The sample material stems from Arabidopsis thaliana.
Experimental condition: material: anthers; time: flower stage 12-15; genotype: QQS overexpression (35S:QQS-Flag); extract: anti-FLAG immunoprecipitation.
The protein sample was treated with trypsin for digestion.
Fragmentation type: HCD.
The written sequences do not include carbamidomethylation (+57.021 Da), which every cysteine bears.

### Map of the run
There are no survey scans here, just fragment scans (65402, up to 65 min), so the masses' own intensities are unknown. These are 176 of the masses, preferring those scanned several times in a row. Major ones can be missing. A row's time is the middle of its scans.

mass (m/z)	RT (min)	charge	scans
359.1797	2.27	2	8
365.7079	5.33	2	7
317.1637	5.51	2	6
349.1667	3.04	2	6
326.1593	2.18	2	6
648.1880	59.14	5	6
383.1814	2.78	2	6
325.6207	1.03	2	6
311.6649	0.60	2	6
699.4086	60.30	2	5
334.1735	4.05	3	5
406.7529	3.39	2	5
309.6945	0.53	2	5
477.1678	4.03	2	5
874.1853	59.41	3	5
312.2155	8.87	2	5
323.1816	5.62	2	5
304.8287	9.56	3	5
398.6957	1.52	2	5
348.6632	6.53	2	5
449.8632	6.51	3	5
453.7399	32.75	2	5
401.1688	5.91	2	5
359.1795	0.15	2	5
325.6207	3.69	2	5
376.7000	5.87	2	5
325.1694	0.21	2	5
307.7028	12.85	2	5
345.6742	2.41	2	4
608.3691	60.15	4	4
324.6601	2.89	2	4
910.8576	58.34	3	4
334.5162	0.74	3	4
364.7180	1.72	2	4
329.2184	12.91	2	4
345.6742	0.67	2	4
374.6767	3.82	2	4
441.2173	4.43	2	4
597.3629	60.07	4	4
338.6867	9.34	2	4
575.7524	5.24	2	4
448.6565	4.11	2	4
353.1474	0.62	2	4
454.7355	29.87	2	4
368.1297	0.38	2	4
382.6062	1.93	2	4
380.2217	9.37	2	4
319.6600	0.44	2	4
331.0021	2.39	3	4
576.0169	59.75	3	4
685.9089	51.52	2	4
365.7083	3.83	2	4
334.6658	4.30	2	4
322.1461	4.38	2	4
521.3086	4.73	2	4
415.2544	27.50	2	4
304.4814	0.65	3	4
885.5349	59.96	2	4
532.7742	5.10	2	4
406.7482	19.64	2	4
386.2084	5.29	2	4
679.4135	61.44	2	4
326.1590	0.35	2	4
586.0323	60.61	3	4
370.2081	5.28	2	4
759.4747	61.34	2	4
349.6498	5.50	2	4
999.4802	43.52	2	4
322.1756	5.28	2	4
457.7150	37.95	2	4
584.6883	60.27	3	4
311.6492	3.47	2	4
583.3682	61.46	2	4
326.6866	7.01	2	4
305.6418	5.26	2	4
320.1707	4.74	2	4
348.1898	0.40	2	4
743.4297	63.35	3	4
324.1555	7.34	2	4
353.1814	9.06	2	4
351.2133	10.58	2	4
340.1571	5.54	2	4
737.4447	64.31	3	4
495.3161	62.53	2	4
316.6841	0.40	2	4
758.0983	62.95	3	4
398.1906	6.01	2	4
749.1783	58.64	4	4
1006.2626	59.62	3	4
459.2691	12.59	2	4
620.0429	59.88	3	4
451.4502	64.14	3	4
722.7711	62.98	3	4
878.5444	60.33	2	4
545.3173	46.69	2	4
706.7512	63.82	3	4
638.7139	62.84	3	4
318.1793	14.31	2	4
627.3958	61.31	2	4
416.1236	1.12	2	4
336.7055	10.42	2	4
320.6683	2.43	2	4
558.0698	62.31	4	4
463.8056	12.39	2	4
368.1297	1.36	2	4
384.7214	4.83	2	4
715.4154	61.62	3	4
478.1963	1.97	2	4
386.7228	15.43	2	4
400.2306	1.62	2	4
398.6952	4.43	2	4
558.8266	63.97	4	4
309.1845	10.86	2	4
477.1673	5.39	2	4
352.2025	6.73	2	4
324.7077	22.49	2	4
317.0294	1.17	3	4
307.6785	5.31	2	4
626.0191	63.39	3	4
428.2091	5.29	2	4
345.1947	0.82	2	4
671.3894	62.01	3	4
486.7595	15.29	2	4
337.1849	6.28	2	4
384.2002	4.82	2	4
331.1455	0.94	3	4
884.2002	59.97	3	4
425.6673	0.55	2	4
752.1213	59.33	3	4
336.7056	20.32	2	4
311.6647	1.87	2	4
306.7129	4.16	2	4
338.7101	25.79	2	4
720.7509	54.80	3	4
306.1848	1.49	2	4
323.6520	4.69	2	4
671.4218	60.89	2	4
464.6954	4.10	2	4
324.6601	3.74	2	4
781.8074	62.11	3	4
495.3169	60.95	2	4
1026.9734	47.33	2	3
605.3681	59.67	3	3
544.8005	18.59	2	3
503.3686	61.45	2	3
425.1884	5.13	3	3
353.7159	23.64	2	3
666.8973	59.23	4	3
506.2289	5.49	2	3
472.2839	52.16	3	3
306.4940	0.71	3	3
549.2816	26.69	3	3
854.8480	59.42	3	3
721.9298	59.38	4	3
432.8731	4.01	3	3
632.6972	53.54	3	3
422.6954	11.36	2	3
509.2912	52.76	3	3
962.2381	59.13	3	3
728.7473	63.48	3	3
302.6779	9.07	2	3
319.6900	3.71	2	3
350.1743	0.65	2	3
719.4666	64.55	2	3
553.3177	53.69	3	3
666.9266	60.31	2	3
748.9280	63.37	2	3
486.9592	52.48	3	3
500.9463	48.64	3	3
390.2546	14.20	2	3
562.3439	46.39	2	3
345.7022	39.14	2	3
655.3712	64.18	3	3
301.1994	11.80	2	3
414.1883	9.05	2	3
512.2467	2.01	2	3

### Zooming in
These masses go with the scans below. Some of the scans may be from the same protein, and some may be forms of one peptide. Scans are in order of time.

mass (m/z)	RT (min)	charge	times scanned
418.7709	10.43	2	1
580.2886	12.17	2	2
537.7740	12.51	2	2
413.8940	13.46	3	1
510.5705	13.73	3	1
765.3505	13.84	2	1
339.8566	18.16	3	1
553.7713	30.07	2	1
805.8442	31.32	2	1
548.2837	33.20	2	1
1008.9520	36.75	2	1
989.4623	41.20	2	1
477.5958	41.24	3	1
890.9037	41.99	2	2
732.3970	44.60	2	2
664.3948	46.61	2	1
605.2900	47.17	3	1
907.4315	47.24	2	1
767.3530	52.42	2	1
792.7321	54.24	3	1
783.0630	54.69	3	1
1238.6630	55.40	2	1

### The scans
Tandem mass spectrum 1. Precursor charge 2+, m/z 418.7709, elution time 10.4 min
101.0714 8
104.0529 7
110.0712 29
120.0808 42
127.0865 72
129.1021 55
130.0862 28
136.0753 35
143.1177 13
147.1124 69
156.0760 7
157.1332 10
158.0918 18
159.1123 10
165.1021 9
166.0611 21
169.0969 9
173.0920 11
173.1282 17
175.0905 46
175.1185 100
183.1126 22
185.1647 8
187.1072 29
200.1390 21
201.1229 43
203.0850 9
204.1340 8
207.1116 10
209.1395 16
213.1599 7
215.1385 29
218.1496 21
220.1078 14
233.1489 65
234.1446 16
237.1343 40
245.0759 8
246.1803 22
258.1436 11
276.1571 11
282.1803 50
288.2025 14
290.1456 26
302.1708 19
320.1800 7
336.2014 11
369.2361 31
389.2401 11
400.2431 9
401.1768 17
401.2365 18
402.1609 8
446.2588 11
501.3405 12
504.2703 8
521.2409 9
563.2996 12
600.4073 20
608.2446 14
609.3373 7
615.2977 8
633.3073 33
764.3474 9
First choice: VHVIVAAK (99%)
Protein: TBCC domain-containing protein 1 (AXX17_At3g52470, A0A178VHF8)
Peak annotations:
- y1, 147.11
- y2, 218.15
- y5, 501.34
- y6, 600.41
- y7++, 369.24
- b2, 237.13
- b3, 336.20
- y1-H2O, 129.10
- y1-NH3, 130.09
- y2-H2O, 200.14
- y2-NH3, 201.12
- a2, 209.14
- imm H, 110.07

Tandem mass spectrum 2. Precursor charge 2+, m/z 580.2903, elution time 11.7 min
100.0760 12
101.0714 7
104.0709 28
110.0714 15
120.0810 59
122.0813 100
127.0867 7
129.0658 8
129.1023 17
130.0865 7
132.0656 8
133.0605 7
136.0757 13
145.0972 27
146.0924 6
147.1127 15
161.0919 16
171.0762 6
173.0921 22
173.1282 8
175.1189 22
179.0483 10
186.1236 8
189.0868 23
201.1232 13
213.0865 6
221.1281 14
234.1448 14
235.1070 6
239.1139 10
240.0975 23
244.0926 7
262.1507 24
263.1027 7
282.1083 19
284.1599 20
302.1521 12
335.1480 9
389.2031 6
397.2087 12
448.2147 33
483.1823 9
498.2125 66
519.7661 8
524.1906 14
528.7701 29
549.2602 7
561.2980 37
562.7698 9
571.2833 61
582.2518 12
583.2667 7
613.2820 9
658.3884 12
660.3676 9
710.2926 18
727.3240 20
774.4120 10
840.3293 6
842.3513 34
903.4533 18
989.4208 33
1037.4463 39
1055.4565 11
First choice: QQENVLGESR (99%)
Protein: Tubulin-folding cofactor A (TFCA, O04350)
Peak annotations:
- y1, 175.12
- y2, 262.15
- y4, 448.21
- y5, 561.30
- y6, 660.37
- y7, 774.41
- y8, 903.45
- b2-H2O, 239.11
- b2-NH3, 240.10
- b4-NH3, 483.18
- b5-NH3, 582.25
- a1, 101.07
- parent-H2O++, 571.28

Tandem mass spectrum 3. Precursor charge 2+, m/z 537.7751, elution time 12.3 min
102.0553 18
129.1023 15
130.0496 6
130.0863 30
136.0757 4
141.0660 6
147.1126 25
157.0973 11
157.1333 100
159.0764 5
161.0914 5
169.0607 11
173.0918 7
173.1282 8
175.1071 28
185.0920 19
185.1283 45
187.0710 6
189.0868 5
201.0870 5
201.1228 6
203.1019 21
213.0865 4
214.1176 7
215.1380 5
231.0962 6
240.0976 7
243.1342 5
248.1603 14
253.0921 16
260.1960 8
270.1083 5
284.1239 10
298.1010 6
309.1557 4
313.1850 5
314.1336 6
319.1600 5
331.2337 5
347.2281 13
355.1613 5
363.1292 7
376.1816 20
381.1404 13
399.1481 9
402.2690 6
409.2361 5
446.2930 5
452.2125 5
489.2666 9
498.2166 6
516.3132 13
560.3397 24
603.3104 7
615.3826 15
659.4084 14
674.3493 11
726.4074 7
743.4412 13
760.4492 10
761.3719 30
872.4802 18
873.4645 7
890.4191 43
First choice: ALESANLGGDK (99%)
Protein: 3-oxoacyl-[acyl-carrier-protein] synthase I, chloroplastic (KAS1, P52410)
Peak annotations:
- y1, 147.11
- y3, 319.16
- y4, 376.18
- y5, 489.27
- y6, 603.31
- y7, 674.35
- y8, 761.37
- y9, 890.42
- b2, 185.13
- y1-H2O, 129.10
- y1-NH3, 130.09
- a2, 157.13
- imm E, 102.06
Probably mixed in: TTEQVNAALK/2 at m/z 537.79, with b2 203.10, y2 260.20, y3 331.23, y4 402.27, y5 516.31, y6 615.38, y7 743.44, y8 872.48

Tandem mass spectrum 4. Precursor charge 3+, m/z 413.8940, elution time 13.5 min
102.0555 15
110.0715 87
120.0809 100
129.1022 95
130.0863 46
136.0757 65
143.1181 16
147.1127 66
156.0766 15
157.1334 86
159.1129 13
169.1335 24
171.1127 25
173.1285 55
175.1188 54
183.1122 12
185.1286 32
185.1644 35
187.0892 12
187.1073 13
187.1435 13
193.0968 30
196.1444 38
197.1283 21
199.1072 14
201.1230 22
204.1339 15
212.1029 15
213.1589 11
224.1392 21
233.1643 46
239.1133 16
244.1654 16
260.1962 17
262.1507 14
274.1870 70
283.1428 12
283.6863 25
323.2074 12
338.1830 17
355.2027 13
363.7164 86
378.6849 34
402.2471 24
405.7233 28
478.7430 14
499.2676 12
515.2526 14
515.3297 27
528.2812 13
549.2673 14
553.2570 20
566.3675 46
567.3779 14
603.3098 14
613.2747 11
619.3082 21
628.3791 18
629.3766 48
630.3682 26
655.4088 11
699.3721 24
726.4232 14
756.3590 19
First choice: ALVSIHSQEAGK (99%)
Protein: DUF21 domain-containing protein At4g14240 (CBSDUF1, Q67XQ0) (or a close relative)
Peak annotations:
- y1, 147.11
- y2, 204.13
- y6, 619.31
- y7, 756.36
- y7++, 378.68
- y9++, 478.74
- y10++, 528.28
- b2, 185.13
- y1-H2O, 129.10
- y1-NH3, 130.09
- y2-NH3, 187.11
- a2, 157.13
- internal-SIH, 338.18
- imm E, 102.06
- imm H, 110.07

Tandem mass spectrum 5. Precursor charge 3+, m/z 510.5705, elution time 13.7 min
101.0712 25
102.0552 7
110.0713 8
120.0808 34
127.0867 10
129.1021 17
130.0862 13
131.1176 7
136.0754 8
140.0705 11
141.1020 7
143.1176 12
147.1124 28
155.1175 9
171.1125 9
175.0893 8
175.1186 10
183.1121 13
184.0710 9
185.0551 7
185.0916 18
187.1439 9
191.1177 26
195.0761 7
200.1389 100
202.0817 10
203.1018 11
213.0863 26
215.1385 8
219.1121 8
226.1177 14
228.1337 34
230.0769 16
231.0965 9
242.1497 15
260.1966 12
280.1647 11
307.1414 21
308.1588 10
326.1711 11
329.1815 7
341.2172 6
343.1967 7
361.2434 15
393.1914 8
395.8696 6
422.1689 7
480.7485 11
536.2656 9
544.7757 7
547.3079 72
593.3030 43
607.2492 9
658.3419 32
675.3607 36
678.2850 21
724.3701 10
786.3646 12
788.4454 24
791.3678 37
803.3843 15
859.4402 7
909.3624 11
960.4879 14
First choice: NDDPQTASRPWDK (90%)
Protein: 3-oxoacyl-[acyl-carrier-protein] synthase I, chloroplastic (KAS1, P52410)
Peak annotations:
- y1, 147.11
- y7, 859.44
- y8, 960.49
- y8++, 480.75
- y9++, 544.78
- y10++, 593.30
- y10+++, 395.87
- b2, 230.08
- y1-H2O, 129.10
- y1-NH3, 130.09
- y9-NH3++, 536.27
- a2, 202.08
- imm Q, 101.07
Probably mixed in: NILANADCK/2 at m/z 509.75, with b2 228.13, y2 307.14, b3 341.22, y3 422.17, y5 607.25, y6 678.29, y7 791.37

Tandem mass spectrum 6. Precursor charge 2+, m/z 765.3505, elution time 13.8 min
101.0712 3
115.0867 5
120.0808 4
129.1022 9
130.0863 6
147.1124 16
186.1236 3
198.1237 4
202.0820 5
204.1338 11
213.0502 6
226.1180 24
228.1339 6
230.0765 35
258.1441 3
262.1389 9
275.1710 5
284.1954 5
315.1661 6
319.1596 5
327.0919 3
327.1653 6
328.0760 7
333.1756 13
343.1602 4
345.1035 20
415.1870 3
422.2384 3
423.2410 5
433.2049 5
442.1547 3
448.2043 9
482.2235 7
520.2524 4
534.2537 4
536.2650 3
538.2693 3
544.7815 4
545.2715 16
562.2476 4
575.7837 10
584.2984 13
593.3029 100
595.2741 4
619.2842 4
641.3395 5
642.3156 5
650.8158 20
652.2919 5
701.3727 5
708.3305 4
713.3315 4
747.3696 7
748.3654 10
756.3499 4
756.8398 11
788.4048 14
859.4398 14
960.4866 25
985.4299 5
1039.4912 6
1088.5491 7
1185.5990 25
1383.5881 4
Same neutral mass as scan 5, in a different charge state and at about the same time. Recurring here: scan 5's b2, y1, y7, y8, y9++ and y10++.
First choice: NDDPQTASRPWDK (99%)
Protein: 3-oxoacyl-[acyl-carrier-protein] synthase I, chloroplastic (KAS1, P52410)
Peak annotations:
- y1, 147.11
- y2, 262.14
- y4, 545.27
- y5, 701.37
- y6, 788.40
- y7, 859.44
- y8, 960.49
- y9, 1088.55
- y9++, 544.78
- y10, 1185.60
- y10++, 593.30
- y11++, 650.82
- y12++, 708.33
- b2, 230.08
- b3, 345.10
- b4, 442.15
- b9, 985.43
- b12, 1383.59
- y1-H2O, 129.10
- y1-NH3, 130.09
- y9-NH3++, 536.27
- y10-H2O++, 584.30
- b2-NH3, 213.05
- b3-H2O, 327.09
- b3-NH3, 328.08
- a2, 202.08
- parent-H2O++, 756.35
- parent-NH3++, 756.84
- internal-PQ-CO, 198.12
- internal-PQ, 226.12
- internal-PQT, 327.17
- internal-PQTASR, 641.34
- imm Q, 101.07

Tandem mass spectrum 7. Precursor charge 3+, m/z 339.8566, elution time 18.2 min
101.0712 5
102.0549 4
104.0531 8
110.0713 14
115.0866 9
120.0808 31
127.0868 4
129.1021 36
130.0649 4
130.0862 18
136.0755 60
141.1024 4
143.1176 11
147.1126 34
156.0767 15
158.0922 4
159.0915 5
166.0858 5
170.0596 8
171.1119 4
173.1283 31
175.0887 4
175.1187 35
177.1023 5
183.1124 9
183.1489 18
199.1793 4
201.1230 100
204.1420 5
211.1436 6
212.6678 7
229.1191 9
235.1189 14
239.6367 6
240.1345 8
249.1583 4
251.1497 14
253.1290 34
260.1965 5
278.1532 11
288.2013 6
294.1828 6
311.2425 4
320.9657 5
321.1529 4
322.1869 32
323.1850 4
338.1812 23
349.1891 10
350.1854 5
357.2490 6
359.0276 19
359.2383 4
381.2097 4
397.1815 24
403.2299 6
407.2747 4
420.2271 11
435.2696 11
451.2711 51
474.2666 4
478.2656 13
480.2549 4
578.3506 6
First choice: IHAIYAAMK (99%)
Protein: Carbamoyl phosphate synthase arginine-specific large chain, chloroplastic (CARB, Q42601)
Peak annotations:
- y1, 147.11
- y2, 278.15
- y3, 349.19
- y4, 420.23
- b2, 251.15
- b3, 322.19
- b4, 435.27
- y1-H2O, 129.10
- y1-NH3, 130.09
- a4, 407.27
- imm M, 104.05
- imm H, 110.07
- imm Y, 136.08

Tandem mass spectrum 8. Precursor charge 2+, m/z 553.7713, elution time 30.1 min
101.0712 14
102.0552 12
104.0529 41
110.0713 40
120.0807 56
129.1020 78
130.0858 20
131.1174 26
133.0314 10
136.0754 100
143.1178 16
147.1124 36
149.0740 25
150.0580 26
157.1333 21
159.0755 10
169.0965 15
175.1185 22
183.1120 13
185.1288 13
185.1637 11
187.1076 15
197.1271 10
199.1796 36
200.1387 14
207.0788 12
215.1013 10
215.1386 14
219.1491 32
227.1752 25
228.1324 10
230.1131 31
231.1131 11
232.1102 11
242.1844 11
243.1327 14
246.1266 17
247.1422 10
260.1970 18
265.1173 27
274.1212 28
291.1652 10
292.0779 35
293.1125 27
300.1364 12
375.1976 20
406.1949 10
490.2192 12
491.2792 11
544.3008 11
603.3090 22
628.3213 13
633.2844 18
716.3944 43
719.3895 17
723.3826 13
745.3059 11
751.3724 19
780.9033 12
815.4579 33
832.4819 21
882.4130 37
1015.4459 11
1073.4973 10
First choice: MCVLLDAER (99%)
Protein: Protein VAC14 homolog (VAC14, Q9ZU97)
Peak annotations:
- y1, 175.12
- y3, 375.20
- y4, 490.22
- y5, 603.31
- y6, 716.39
- y7, 815.46
- b2, 292.08
- imm E, 102.06
- imm M, 104.05

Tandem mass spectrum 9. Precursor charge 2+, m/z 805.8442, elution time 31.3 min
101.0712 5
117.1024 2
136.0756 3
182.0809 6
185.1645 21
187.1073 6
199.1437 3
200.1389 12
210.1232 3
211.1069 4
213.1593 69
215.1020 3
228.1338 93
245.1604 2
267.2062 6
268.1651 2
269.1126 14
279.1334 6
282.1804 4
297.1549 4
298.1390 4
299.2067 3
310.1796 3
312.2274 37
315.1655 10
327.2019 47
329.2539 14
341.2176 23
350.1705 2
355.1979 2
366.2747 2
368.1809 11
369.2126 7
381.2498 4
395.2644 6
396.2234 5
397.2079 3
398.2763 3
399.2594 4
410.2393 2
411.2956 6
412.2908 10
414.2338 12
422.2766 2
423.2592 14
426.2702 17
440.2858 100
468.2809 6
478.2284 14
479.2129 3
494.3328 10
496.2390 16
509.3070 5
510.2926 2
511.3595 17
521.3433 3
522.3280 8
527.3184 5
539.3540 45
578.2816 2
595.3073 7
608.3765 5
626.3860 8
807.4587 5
First choice: not identified

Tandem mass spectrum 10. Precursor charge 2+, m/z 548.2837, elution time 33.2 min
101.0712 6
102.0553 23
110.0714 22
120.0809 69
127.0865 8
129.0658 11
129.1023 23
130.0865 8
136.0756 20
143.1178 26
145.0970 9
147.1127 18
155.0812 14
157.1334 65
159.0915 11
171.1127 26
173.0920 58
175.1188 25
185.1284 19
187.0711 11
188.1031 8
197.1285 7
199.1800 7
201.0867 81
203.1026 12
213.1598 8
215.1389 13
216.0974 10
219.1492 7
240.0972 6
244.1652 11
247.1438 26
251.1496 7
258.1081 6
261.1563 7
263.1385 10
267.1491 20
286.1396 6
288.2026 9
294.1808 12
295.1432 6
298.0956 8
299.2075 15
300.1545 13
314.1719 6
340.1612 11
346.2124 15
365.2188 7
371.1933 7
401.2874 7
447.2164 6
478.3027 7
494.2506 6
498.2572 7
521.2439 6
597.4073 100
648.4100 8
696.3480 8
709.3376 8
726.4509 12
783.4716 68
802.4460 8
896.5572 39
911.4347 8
First choice: AINTGWLHPS (45%)
Protein: 3-oxoacyl-[acyl-carrier-protein] synthase I, chloroplastic (KAS1, P52410), if the peptide is right
Peak annotations:
- y2, 203.10
- y3, 340.16
- y6, 696.35
- y8, 911.43
- b2, 185.13
- y8-H2O++, 447.22
- a2, 157.13
- imm H, 110.07
- imm W, 159.09

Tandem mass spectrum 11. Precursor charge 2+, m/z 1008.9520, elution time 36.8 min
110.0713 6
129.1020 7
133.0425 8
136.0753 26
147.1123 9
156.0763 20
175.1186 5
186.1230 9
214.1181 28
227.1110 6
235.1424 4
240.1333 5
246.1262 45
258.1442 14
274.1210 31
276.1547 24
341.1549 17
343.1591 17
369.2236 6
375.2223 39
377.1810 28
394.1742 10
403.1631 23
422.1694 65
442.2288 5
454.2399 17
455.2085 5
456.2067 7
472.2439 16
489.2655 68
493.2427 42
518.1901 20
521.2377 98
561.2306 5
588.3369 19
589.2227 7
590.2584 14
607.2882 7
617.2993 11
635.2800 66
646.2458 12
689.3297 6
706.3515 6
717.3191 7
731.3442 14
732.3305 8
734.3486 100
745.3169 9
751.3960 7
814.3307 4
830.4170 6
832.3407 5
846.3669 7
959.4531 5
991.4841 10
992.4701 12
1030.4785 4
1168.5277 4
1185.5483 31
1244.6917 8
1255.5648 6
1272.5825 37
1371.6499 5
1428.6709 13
First choice: CLEDAGVSPEEVNYINAH (99%)
Protein: 3-oxoacyl-[acyl-carrier-protein] synthase I, chloroplastic (KAS1, P52410)
Peak annotations:
- y1, 156.08
- y2, 227.11
- y3, 341.15
- y4, 454.24
- y5, 617.30
- y6, 731.34
- y7, 830.42
- y8, 959.45
- y10, 1185.55
- y11, 1272.58
- y12, 1371.65
- y13, 1428.67
- b2, 274.12
- b3, 403.16
- b4, 518.19
- b5, 589.22
- b6, 646.25
- b7, 745.32
- b8, 832.34
- y10-NH3, 1168.53
- y11-NH3, 1255.56
- b8-H2O, 814.33
- a1, 133.04
- a2, 246.13
- a5, 561.23
- a7, 717.32
- internal-EVN, 343.16
- internal-VNY, 377.18
- internal-PEEV, 455.21
- imm H, 110.07
- imm Y, 136.08

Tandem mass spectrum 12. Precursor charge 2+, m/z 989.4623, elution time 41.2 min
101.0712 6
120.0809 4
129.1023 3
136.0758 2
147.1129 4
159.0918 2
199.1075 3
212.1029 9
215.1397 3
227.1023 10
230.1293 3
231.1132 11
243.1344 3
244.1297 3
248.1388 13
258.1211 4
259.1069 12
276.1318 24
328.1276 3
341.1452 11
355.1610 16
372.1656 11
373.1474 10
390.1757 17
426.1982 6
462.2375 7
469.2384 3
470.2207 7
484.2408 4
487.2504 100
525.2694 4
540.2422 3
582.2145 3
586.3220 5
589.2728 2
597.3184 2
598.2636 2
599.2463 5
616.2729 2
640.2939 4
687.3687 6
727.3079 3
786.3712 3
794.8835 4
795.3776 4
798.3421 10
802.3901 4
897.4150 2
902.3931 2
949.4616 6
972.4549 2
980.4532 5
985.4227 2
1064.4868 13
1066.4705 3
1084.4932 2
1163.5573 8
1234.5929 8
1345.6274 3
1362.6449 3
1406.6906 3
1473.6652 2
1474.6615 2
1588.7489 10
First choice: QFNPEQAVDFDTVPNEK (99%)
Protein: 3-oxoacyl-[acyl-carrier-protein] synthase I, chloroplastic (KAS1, P52410)
Peak annotations:
- y1, 147.11
- y4, 487.25
- y5, 586.32
- y6, 687.37
- y7, 802.39
- y8, 949.46
- y9, 1064.49
- y10, 1163.56
- y11, 1234.59
- y12, 1362.64
- y14++, 794.88
- b2, 276.13
- b3, 390.18
- b5, 616.27
- b14, 1588.75
- y1-H2O, 129.10
- y4-H2O, 469.24
- y4-NH3, 470.22
- y12-NH3, 1345.63
- y14-NH3++, 786.37
- b2-H2O, 258.12
- b2-NH3, 259.11
- b3-H2O, 372.17
- b3-NH3, 373.15
- b5-H2O, 598.26
- b5-NH3, 599.25
- b6-NH3, 727.31
- b7-NH3, 798.34
- b8-NH3, 897.42
- b13-H2O, 1473.67
- b13-NH3, 1474.66
- a1, 101.07
- a2, 248.14
- parent-H2O++, 980.45
- internal-PE-CO, 199.11
- internal-NP, 212.10
- internal-PE, 227.10
- internal-NPE, 341.15
- internal-PEQ, 355.16
- internal-PEQA, 426.20
- internal-PEQAV, 525.27
- internal-PEQAVD, 640.29
- imm F, 120.08

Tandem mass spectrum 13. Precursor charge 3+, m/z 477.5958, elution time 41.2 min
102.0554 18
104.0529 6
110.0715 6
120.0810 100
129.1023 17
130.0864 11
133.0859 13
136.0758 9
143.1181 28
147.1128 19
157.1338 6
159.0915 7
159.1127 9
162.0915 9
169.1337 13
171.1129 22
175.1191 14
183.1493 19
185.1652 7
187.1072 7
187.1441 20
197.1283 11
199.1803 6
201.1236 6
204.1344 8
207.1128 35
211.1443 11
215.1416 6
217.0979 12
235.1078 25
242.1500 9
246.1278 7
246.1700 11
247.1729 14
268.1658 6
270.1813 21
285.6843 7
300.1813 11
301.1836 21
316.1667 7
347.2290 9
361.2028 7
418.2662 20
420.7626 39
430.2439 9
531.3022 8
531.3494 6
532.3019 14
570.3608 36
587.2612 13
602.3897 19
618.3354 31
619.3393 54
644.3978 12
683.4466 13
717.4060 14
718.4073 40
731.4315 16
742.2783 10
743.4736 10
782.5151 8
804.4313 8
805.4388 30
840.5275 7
First choice: CLGAAGGLEAIATVK (90%)
Protein: 3-oxoacyl-[acyl-carrier-protein] synthase I, chloroplastic (KAS1, P52410)
Peak annotations:
- y1, 147.11
- y3, 347.23
- y4, 418.27
- y5, 531.35
- y6, 602.39
- y7, 731.43
- b7, 587.26
- y1-H2O, 129.10
- y1-NH3, 130.09
- y4-NH3++, 201.12
- a2, 246.13
- imm E, 102.06

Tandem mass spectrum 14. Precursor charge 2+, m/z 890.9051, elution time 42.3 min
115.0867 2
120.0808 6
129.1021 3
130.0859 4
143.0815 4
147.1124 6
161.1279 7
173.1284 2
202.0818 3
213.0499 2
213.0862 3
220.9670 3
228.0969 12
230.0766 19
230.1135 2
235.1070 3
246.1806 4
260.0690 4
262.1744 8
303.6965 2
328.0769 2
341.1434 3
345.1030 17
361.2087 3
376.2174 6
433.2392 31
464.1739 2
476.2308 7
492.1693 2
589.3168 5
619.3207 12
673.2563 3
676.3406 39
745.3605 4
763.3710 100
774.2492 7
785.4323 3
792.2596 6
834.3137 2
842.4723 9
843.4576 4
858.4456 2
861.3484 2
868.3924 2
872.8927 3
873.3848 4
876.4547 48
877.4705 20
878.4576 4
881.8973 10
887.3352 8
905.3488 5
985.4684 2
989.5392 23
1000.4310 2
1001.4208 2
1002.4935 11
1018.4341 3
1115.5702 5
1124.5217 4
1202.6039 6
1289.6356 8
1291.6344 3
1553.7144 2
First choice: NDDFSSLCGPVIDDVK (99%)
Protein: Protein BIIDXI (BDX, Q8LAR0)
Peak annotations:
- y1, 147.11
- y2, 246.18
- y3, 361.21
- y4, 476.23
- y5, 589.32
- y7, 785.43
- y9, 1002.49
- y10, 1115.57
- y11, 1202.60
- y12, 1289.64
- b2, 230.08
- b3, 345.10
- b4, 492.17
- y1-H2O, 129.10
- y1-NH3, 130.09
- y9-NH3, 985.47
- b2-NH3, 213.05
- b3-NH3, 328.08
- a2, 202.08
- a4, 464.17
- parent-H2O++, 881.90
- imm F, 120.08

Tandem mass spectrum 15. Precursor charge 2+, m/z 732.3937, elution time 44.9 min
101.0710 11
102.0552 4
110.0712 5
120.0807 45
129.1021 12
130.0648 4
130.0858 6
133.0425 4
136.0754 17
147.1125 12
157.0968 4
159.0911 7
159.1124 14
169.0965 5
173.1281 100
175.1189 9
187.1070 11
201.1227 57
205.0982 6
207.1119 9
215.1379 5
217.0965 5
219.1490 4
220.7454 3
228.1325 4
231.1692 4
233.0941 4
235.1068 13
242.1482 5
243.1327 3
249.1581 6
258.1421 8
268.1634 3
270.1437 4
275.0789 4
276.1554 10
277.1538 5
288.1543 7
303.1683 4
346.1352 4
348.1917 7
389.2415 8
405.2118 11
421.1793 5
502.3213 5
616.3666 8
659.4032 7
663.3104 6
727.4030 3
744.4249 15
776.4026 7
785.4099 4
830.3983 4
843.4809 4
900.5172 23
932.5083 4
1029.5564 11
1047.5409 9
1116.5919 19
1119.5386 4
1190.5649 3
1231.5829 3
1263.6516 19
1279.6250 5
First choice: TVFSEGVQNLIEK (99%)
Protein: 3-oxoacyl-[acyl-carrier-protein] synthase I, chloroplastic (KAS1, P52410)
Peak annotations:
- y1, 147.11
- y2, 276.16
- y3, 389.24
- y4, 502.32
- y5, 616.37
- y6, 744.42
- y7, 843.48
- y8, 900.52
- y9, 1029.56
- y10, 1116.59
- y11, 1263.65
- b2, 201.12
- b3, 348.19
- y1-H2O, 129.10
- y1-NH3, 130.09
- y2-H2O, 258.14
- y6-NH3, 727.40
- b8-H2O, 830.40
- a2, 173.13
- internal-GV, 157.10
- internal-FS-CO, 207.11
- internal-IE-CO, 215.14
- internal-FS-H2O, 217.10
- internal-VQ, 228.13
- internal-FS, 235.11
- internal-IE, 243.13
- imm Q, 101.07
- imm E, 102.06
- imm F, 120.08

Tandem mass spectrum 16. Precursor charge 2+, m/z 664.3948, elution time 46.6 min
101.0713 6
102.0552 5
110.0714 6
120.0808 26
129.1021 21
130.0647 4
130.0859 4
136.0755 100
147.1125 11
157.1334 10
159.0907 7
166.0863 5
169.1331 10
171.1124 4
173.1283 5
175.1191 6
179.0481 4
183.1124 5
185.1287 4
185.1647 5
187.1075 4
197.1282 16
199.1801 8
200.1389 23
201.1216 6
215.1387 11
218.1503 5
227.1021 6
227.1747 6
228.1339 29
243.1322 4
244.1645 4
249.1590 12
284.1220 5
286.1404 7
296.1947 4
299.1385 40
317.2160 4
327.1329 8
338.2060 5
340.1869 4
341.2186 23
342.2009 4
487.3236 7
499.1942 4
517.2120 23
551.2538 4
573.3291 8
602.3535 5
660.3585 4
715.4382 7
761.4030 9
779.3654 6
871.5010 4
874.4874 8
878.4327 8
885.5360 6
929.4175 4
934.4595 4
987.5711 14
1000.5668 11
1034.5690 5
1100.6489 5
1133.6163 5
First choice: NLILLTSPELSK (99%)
Protein: Protein VAC14 homolog (VAC14, Q9ZU97)
Peak annotations:
- y1, 147.11
- y5, 573.33
- y6, 660.36
- y7, 761.40
- y8, 874.49
- y9, 987.57
- y10, 1100.65
- b2, 228.13
- b3, 341.22
- y1-H2O, 129.10
- y1-NH3, 130.09
- a2, 200.14
- internal-TSP, 286.14
- internal-PEL, 340.19
- imm E, 102.06

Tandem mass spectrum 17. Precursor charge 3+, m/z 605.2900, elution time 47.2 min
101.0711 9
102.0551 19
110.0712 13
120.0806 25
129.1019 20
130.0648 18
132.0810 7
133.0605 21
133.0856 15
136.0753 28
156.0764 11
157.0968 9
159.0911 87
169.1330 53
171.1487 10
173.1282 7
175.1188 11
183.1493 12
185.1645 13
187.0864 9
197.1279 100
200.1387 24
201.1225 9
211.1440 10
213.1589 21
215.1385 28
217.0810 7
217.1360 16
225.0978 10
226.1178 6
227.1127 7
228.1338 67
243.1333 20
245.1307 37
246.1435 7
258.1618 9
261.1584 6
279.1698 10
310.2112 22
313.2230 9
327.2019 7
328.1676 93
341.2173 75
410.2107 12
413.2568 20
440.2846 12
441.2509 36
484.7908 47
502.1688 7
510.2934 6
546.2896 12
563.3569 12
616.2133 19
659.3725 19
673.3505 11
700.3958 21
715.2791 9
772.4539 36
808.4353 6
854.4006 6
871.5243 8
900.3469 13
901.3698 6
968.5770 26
First choice: GAPIVAEYLGGAVNCDAH (90%)
Protein: 3-oxoacyl-[acyl-carrier-protein] synthase I, chloroplastic (KAS1, P52410)
Peak annotations:
- y1, 156.08
- y2, 227.11
- y4, 502.17
- y5, 616.21
- y6, 715.28
- b3, 226.12
- a2, 101.07
- imm E, 102.06
- imm H, 110.07
- imm Y, 136.08

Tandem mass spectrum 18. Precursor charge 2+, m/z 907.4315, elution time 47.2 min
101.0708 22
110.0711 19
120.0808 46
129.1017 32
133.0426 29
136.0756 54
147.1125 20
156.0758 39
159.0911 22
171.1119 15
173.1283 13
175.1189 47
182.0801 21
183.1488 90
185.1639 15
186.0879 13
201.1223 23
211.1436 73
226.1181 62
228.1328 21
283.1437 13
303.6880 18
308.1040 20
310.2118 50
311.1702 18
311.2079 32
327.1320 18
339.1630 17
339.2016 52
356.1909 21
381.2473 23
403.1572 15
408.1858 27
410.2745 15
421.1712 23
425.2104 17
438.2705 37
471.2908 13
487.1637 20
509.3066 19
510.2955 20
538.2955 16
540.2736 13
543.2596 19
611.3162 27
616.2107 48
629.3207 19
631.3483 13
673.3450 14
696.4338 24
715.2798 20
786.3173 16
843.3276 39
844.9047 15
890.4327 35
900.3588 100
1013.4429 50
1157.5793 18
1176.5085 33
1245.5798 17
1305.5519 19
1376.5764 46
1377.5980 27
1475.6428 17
Same neutral mass as scan 17, at another charge and at about the same time. Recurring here: scan 17's b3, y1, y5 and y6.
First choice: GAPIVAEYLGGAVNCDAH (99%)
Protein: 3-oxoacyl-[acyl-carrier-protein] synthase I, chloroplastic (KAS1, P52410)
Peak annotations:
- y1, 156.08
- y5, 616.21
- y6, 715.28
- y7, 786.32
- y8, 843.33
- y9, 900.36
- y10, 1013.44
- y11, 1176.51
- y12, 1305.55
- y13, 1376.58
- y14, 1475.64
- b3, 226.12
- b4, 339.20
- b5, 438.27
- b6, 509.31
- a2, 101.07
- a4, 311.21
- a5, 410.27
- internal-GGA, 186.09
- internal-LGG, 228.13
- internal-PIV, 310.21
- internal-APIV, 381.25
- imm H, 110.07
- imm C(cam), 133.04
- imm Y, 136.08

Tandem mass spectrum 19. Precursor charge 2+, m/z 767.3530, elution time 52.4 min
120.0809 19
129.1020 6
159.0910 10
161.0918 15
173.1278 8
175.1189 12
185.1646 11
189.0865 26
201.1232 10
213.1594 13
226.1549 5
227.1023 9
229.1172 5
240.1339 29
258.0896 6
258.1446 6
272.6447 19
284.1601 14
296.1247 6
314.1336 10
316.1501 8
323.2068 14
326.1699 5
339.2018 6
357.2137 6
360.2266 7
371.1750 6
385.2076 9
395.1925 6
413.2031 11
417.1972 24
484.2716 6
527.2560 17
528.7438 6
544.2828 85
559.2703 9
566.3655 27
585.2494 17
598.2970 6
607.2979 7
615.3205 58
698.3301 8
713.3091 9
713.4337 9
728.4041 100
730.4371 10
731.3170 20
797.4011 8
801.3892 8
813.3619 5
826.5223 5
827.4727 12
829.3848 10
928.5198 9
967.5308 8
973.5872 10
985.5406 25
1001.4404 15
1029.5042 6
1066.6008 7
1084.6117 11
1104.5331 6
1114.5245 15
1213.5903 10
First choice: SSSGWDLYSWAFK (60%); KDNSSSCGVYYPR with an M+1 precursor (10%)
Protein: Protein BIIDXI (BDX, Q8LAR0), if the peptide is right
Peak annotations for the first candidate:
- y6, 801.39
- y8, 1029.50
- y1-H2O, 129.10
- imm F, 120.08
- imm W, 159.09

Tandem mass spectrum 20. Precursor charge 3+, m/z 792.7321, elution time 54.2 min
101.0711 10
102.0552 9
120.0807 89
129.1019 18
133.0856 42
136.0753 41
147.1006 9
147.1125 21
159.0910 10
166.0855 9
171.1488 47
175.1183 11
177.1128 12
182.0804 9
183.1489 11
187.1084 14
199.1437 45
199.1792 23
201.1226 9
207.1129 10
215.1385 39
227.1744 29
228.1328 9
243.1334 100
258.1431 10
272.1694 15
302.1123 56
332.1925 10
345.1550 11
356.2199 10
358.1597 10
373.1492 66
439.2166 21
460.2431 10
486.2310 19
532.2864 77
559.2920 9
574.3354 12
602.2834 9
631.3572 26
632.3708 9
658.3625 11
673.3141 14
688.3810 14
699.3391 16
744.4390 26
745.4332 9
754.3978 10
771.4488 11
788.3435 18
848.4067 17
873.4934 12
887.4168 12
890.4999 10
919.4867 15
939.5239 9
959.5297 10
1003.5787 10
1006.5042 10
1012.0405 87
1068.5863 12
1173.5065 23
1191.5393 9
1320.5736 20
First choice: VVITGMGLVSVFGNDVDAYYEK (99%)
Protein: 3-oxoacyl-[acyl-carrier-protein] synthase I, chloroplastic (KAS1, P52410)
Peak annotations:
- y1, 147.11
- y3, 439.22
- y4, 602.28
- y5, 673.31
- y6, 788.34
- y7, 887.42
- y10, 1173.51
- y11, 1320.57
- b2, 199.14
- b7, 658.36
- b8, 771.45
- y1-H2O, 129.10
- y2-H2O, 258.14
- b10-H2O, 939.52
- a2, 171.15
- imm E, 102.06
- imm F, 120.08
- imm Y, 136.08
Probably mixed in: MGAAVGQDCALLDEVCGWINAK/3 at m/z 793.37, with y3 332.19, y5 631.36, y6 688.38, y7 848.41, y10 1191.54

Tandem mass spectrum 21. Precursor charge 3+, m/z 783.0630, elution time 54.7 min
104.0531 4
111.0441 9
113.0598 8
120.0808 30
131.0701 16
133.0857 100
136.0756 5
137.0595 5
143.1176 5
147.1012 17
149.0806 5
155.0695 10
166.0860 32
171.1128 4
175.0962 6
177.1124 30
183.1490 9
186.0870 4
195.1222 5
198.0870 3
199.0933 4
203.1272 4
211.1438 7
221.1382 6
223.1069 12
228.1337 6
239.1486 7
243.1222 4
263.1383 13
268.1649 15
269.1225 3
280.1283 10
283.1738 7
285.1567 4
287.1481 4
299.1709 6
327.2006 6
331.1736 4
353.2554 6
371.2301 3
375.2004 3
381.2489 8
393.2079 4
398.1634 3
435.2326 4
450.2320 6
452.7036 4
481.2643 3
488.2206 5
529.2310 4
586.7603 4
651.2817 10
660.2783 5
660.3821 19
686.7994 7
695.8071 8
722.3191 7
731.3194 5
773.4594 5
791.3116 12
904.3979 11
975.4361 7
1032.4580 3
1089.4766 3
First choice: RGEADMMIAGGTEAAIIPIGLGGF (99%)
Protein: 3-oxoacyl-[acyl-carrier-protein] synthase I, chloroplastic (KAS1, P52410)
Peak annotations:
- y1, 166.09
- y2, 223.11
- y3, 280.13
- y4, 393.21
- y5, 450.23
- y8, 773.46
- b5, 529.23
- b6, 660.28
- b7, 791.31
- b8, 904.40
- b8++, 452.70
- b9, 975.44
- b9++, 488.22
- b10, 1032.46
- b11, 1089.48
- b14++, 695.81
- b15++, 731.32
- y4-H2O, 375.20
- b4-NH3++, 199.09
- b12-H2O++, 586.76
- b13-H2O++, 651.28
- b14-H2O++, 686.80
- b15-H2O++, 722.32
- internal-AGG, 186.09
- internal-GLG, 228.13
- internal-PIG, 268.16
- internal-GLGG, 285.16
- internal-IAGG, 299.17
- internal-IPIG, 381.25
- imm M, 104.05
- imm F, 120.08

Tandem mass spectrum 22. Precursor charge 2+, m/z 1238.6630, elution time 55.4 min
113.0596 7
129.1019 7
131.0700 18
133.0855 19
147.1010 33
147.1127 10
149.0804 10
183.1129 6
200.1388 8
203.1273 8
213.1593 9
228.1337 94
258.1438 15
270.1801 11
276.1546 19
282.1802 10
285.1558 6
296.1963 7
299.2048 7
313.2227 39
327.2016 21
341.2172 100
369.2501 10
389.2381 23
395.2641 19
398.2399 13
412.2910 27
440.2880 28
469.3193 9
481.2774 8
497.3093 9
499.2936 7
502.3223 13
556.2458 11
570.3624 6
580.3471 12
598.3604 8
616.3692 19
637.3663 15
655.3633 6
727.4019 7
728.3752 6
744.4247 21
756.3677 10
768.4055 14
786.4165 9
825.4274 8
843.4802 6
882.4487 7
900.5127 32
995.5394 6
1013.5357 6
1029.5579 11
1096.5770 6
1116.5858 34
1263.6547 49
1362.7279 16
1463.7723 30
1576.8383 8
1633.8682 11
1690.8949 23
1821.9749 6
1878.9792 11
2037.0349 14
Compared with scan 15, the neutral mass is about 1012.54 Da heavier. Shared peaks include that scan's y4, y5, y6, y7, y8, y9, y10 and y11.
First choice: AGVLVGTGMGGLTVFSEGVQNLIEK (99%)
Protein: 3-oxoacyl-[acyl-carrier-protein] synthase I, chloroplastic (KAS1, P52410)
Peak annotations:
- y1, 147.11
- y2, 276.15
- y3, 389.24
- y4, 502.32
- y5, 616.37
- y6, 744.42
- y7, 843.48
- y8, 900.51
- y9, 1029.56
- y10, 1116.59
- y11, 1263.65
- y12, 1362.73
- y13, 1463.77
- y14, 1576.84
- y15, 1633.87
- y16, 1690.89
- y18, 1878.98
- y20, 2037.03
- b3, 228.13
- b4, 341.22
- b5, 440.29
- b6, 497.31
- b7, 598.36
- b9, 786.42
- b12, 1013.54
- y1-H2O, 129.10
- y2-H2O, 258.14
- y6-NH3, 727.40
- b7-H2O, 580.35
- b8-H2O, 637.37
- b9-H2O, 768.41
- b10-H2O, 825.43
- b11-H2O, 882.45
- b12-H2O, 995.54
- b13-H2O, 1096.58
- a3, 200.14
- a4, 313.22
- a5, 412.29
- a7, 570.36
- internal-VL, 213.16
- internal-GVL, 270.18
- internal-GVQ, 285.16
- internal-GVLV, 369.25

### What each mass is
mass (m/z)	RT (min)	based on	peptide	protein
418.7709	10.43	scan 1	VHVIVAAK	TBCC domain-containing protein 1 (A0A178VHF8)
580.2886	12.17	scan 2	QQENVLGESR	TFCA
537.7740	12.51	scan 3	ALESANLGGDK	KAS1
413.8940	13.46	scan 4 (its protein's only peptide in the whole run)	ALVSIHSQEAGK	CBSDUF1 (or a close relative) (rests on one peptide)
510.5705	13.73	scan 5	NDDPQTASRPWDK	KAS1
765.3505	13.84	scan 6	NDDPQTASRPWDK	KAS1
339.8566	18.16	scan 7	IHAIYAAMK	CARB
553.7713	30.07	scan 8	MCVLLDAER	VAC14
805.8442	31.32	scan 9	no label	-
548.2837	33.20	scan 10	AINTGWLHPS (only a guess)	KAS1, if the peptide is right
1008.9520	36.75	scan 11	CLEDAGVSPEEVNYINAH	KAS1
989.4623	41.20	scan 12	QFNPEQAVDFDTVPNEK	KAS1
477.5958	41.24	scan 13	CLGAAGGLEAIATVK	KAS1
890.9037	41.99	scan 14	NDDFSSLCGPVIDDVK	BDX
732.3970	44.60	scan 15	TVFSEGVQNLIEK	KAS1
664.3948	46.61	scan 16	NLILLTSPELSK	VAC14
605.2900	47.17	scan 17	GAPIVAEYLGGAVNCDAH	KAS1
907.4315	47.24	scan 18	GAPIVAEYLGGAVNCDAH	KAS1
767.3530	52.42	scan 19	SSSGWDLYSWAFK (uncertain)	BDX, if the peptide is right
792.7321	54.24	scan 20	VVITGMGLVSVFGNDVDAYYEK	KAS1
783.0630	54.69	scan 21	RGEADMMIAGGTEAAIIPIGLGGF	KAS1
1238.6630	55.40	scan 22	AGVLVGTGMGGLTVFSEGVQNLIEK	KAS1

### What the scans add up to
- Scans 3, 5, 6, 11, 12, 13, 15, 17, 18, 20, 21 and 22: 10 peptides of 3-oxoacyl-[acyl-carrier-protein] synthase I, chloroplastic (KAS1, P52410). These scans cover residues 63-84, 142-152, 161-185, 240-263, 273-285, 311-328, 347-364, 401-415 and 428-444 of its 473 residues. Scan 10 may belong here too.
- Scans 8 and 16: 2 peptides of Protein VAC14 homolog (VAC14, Q9ZU97). These scans cover residues 442-450 and 476-487 of its 743 residues.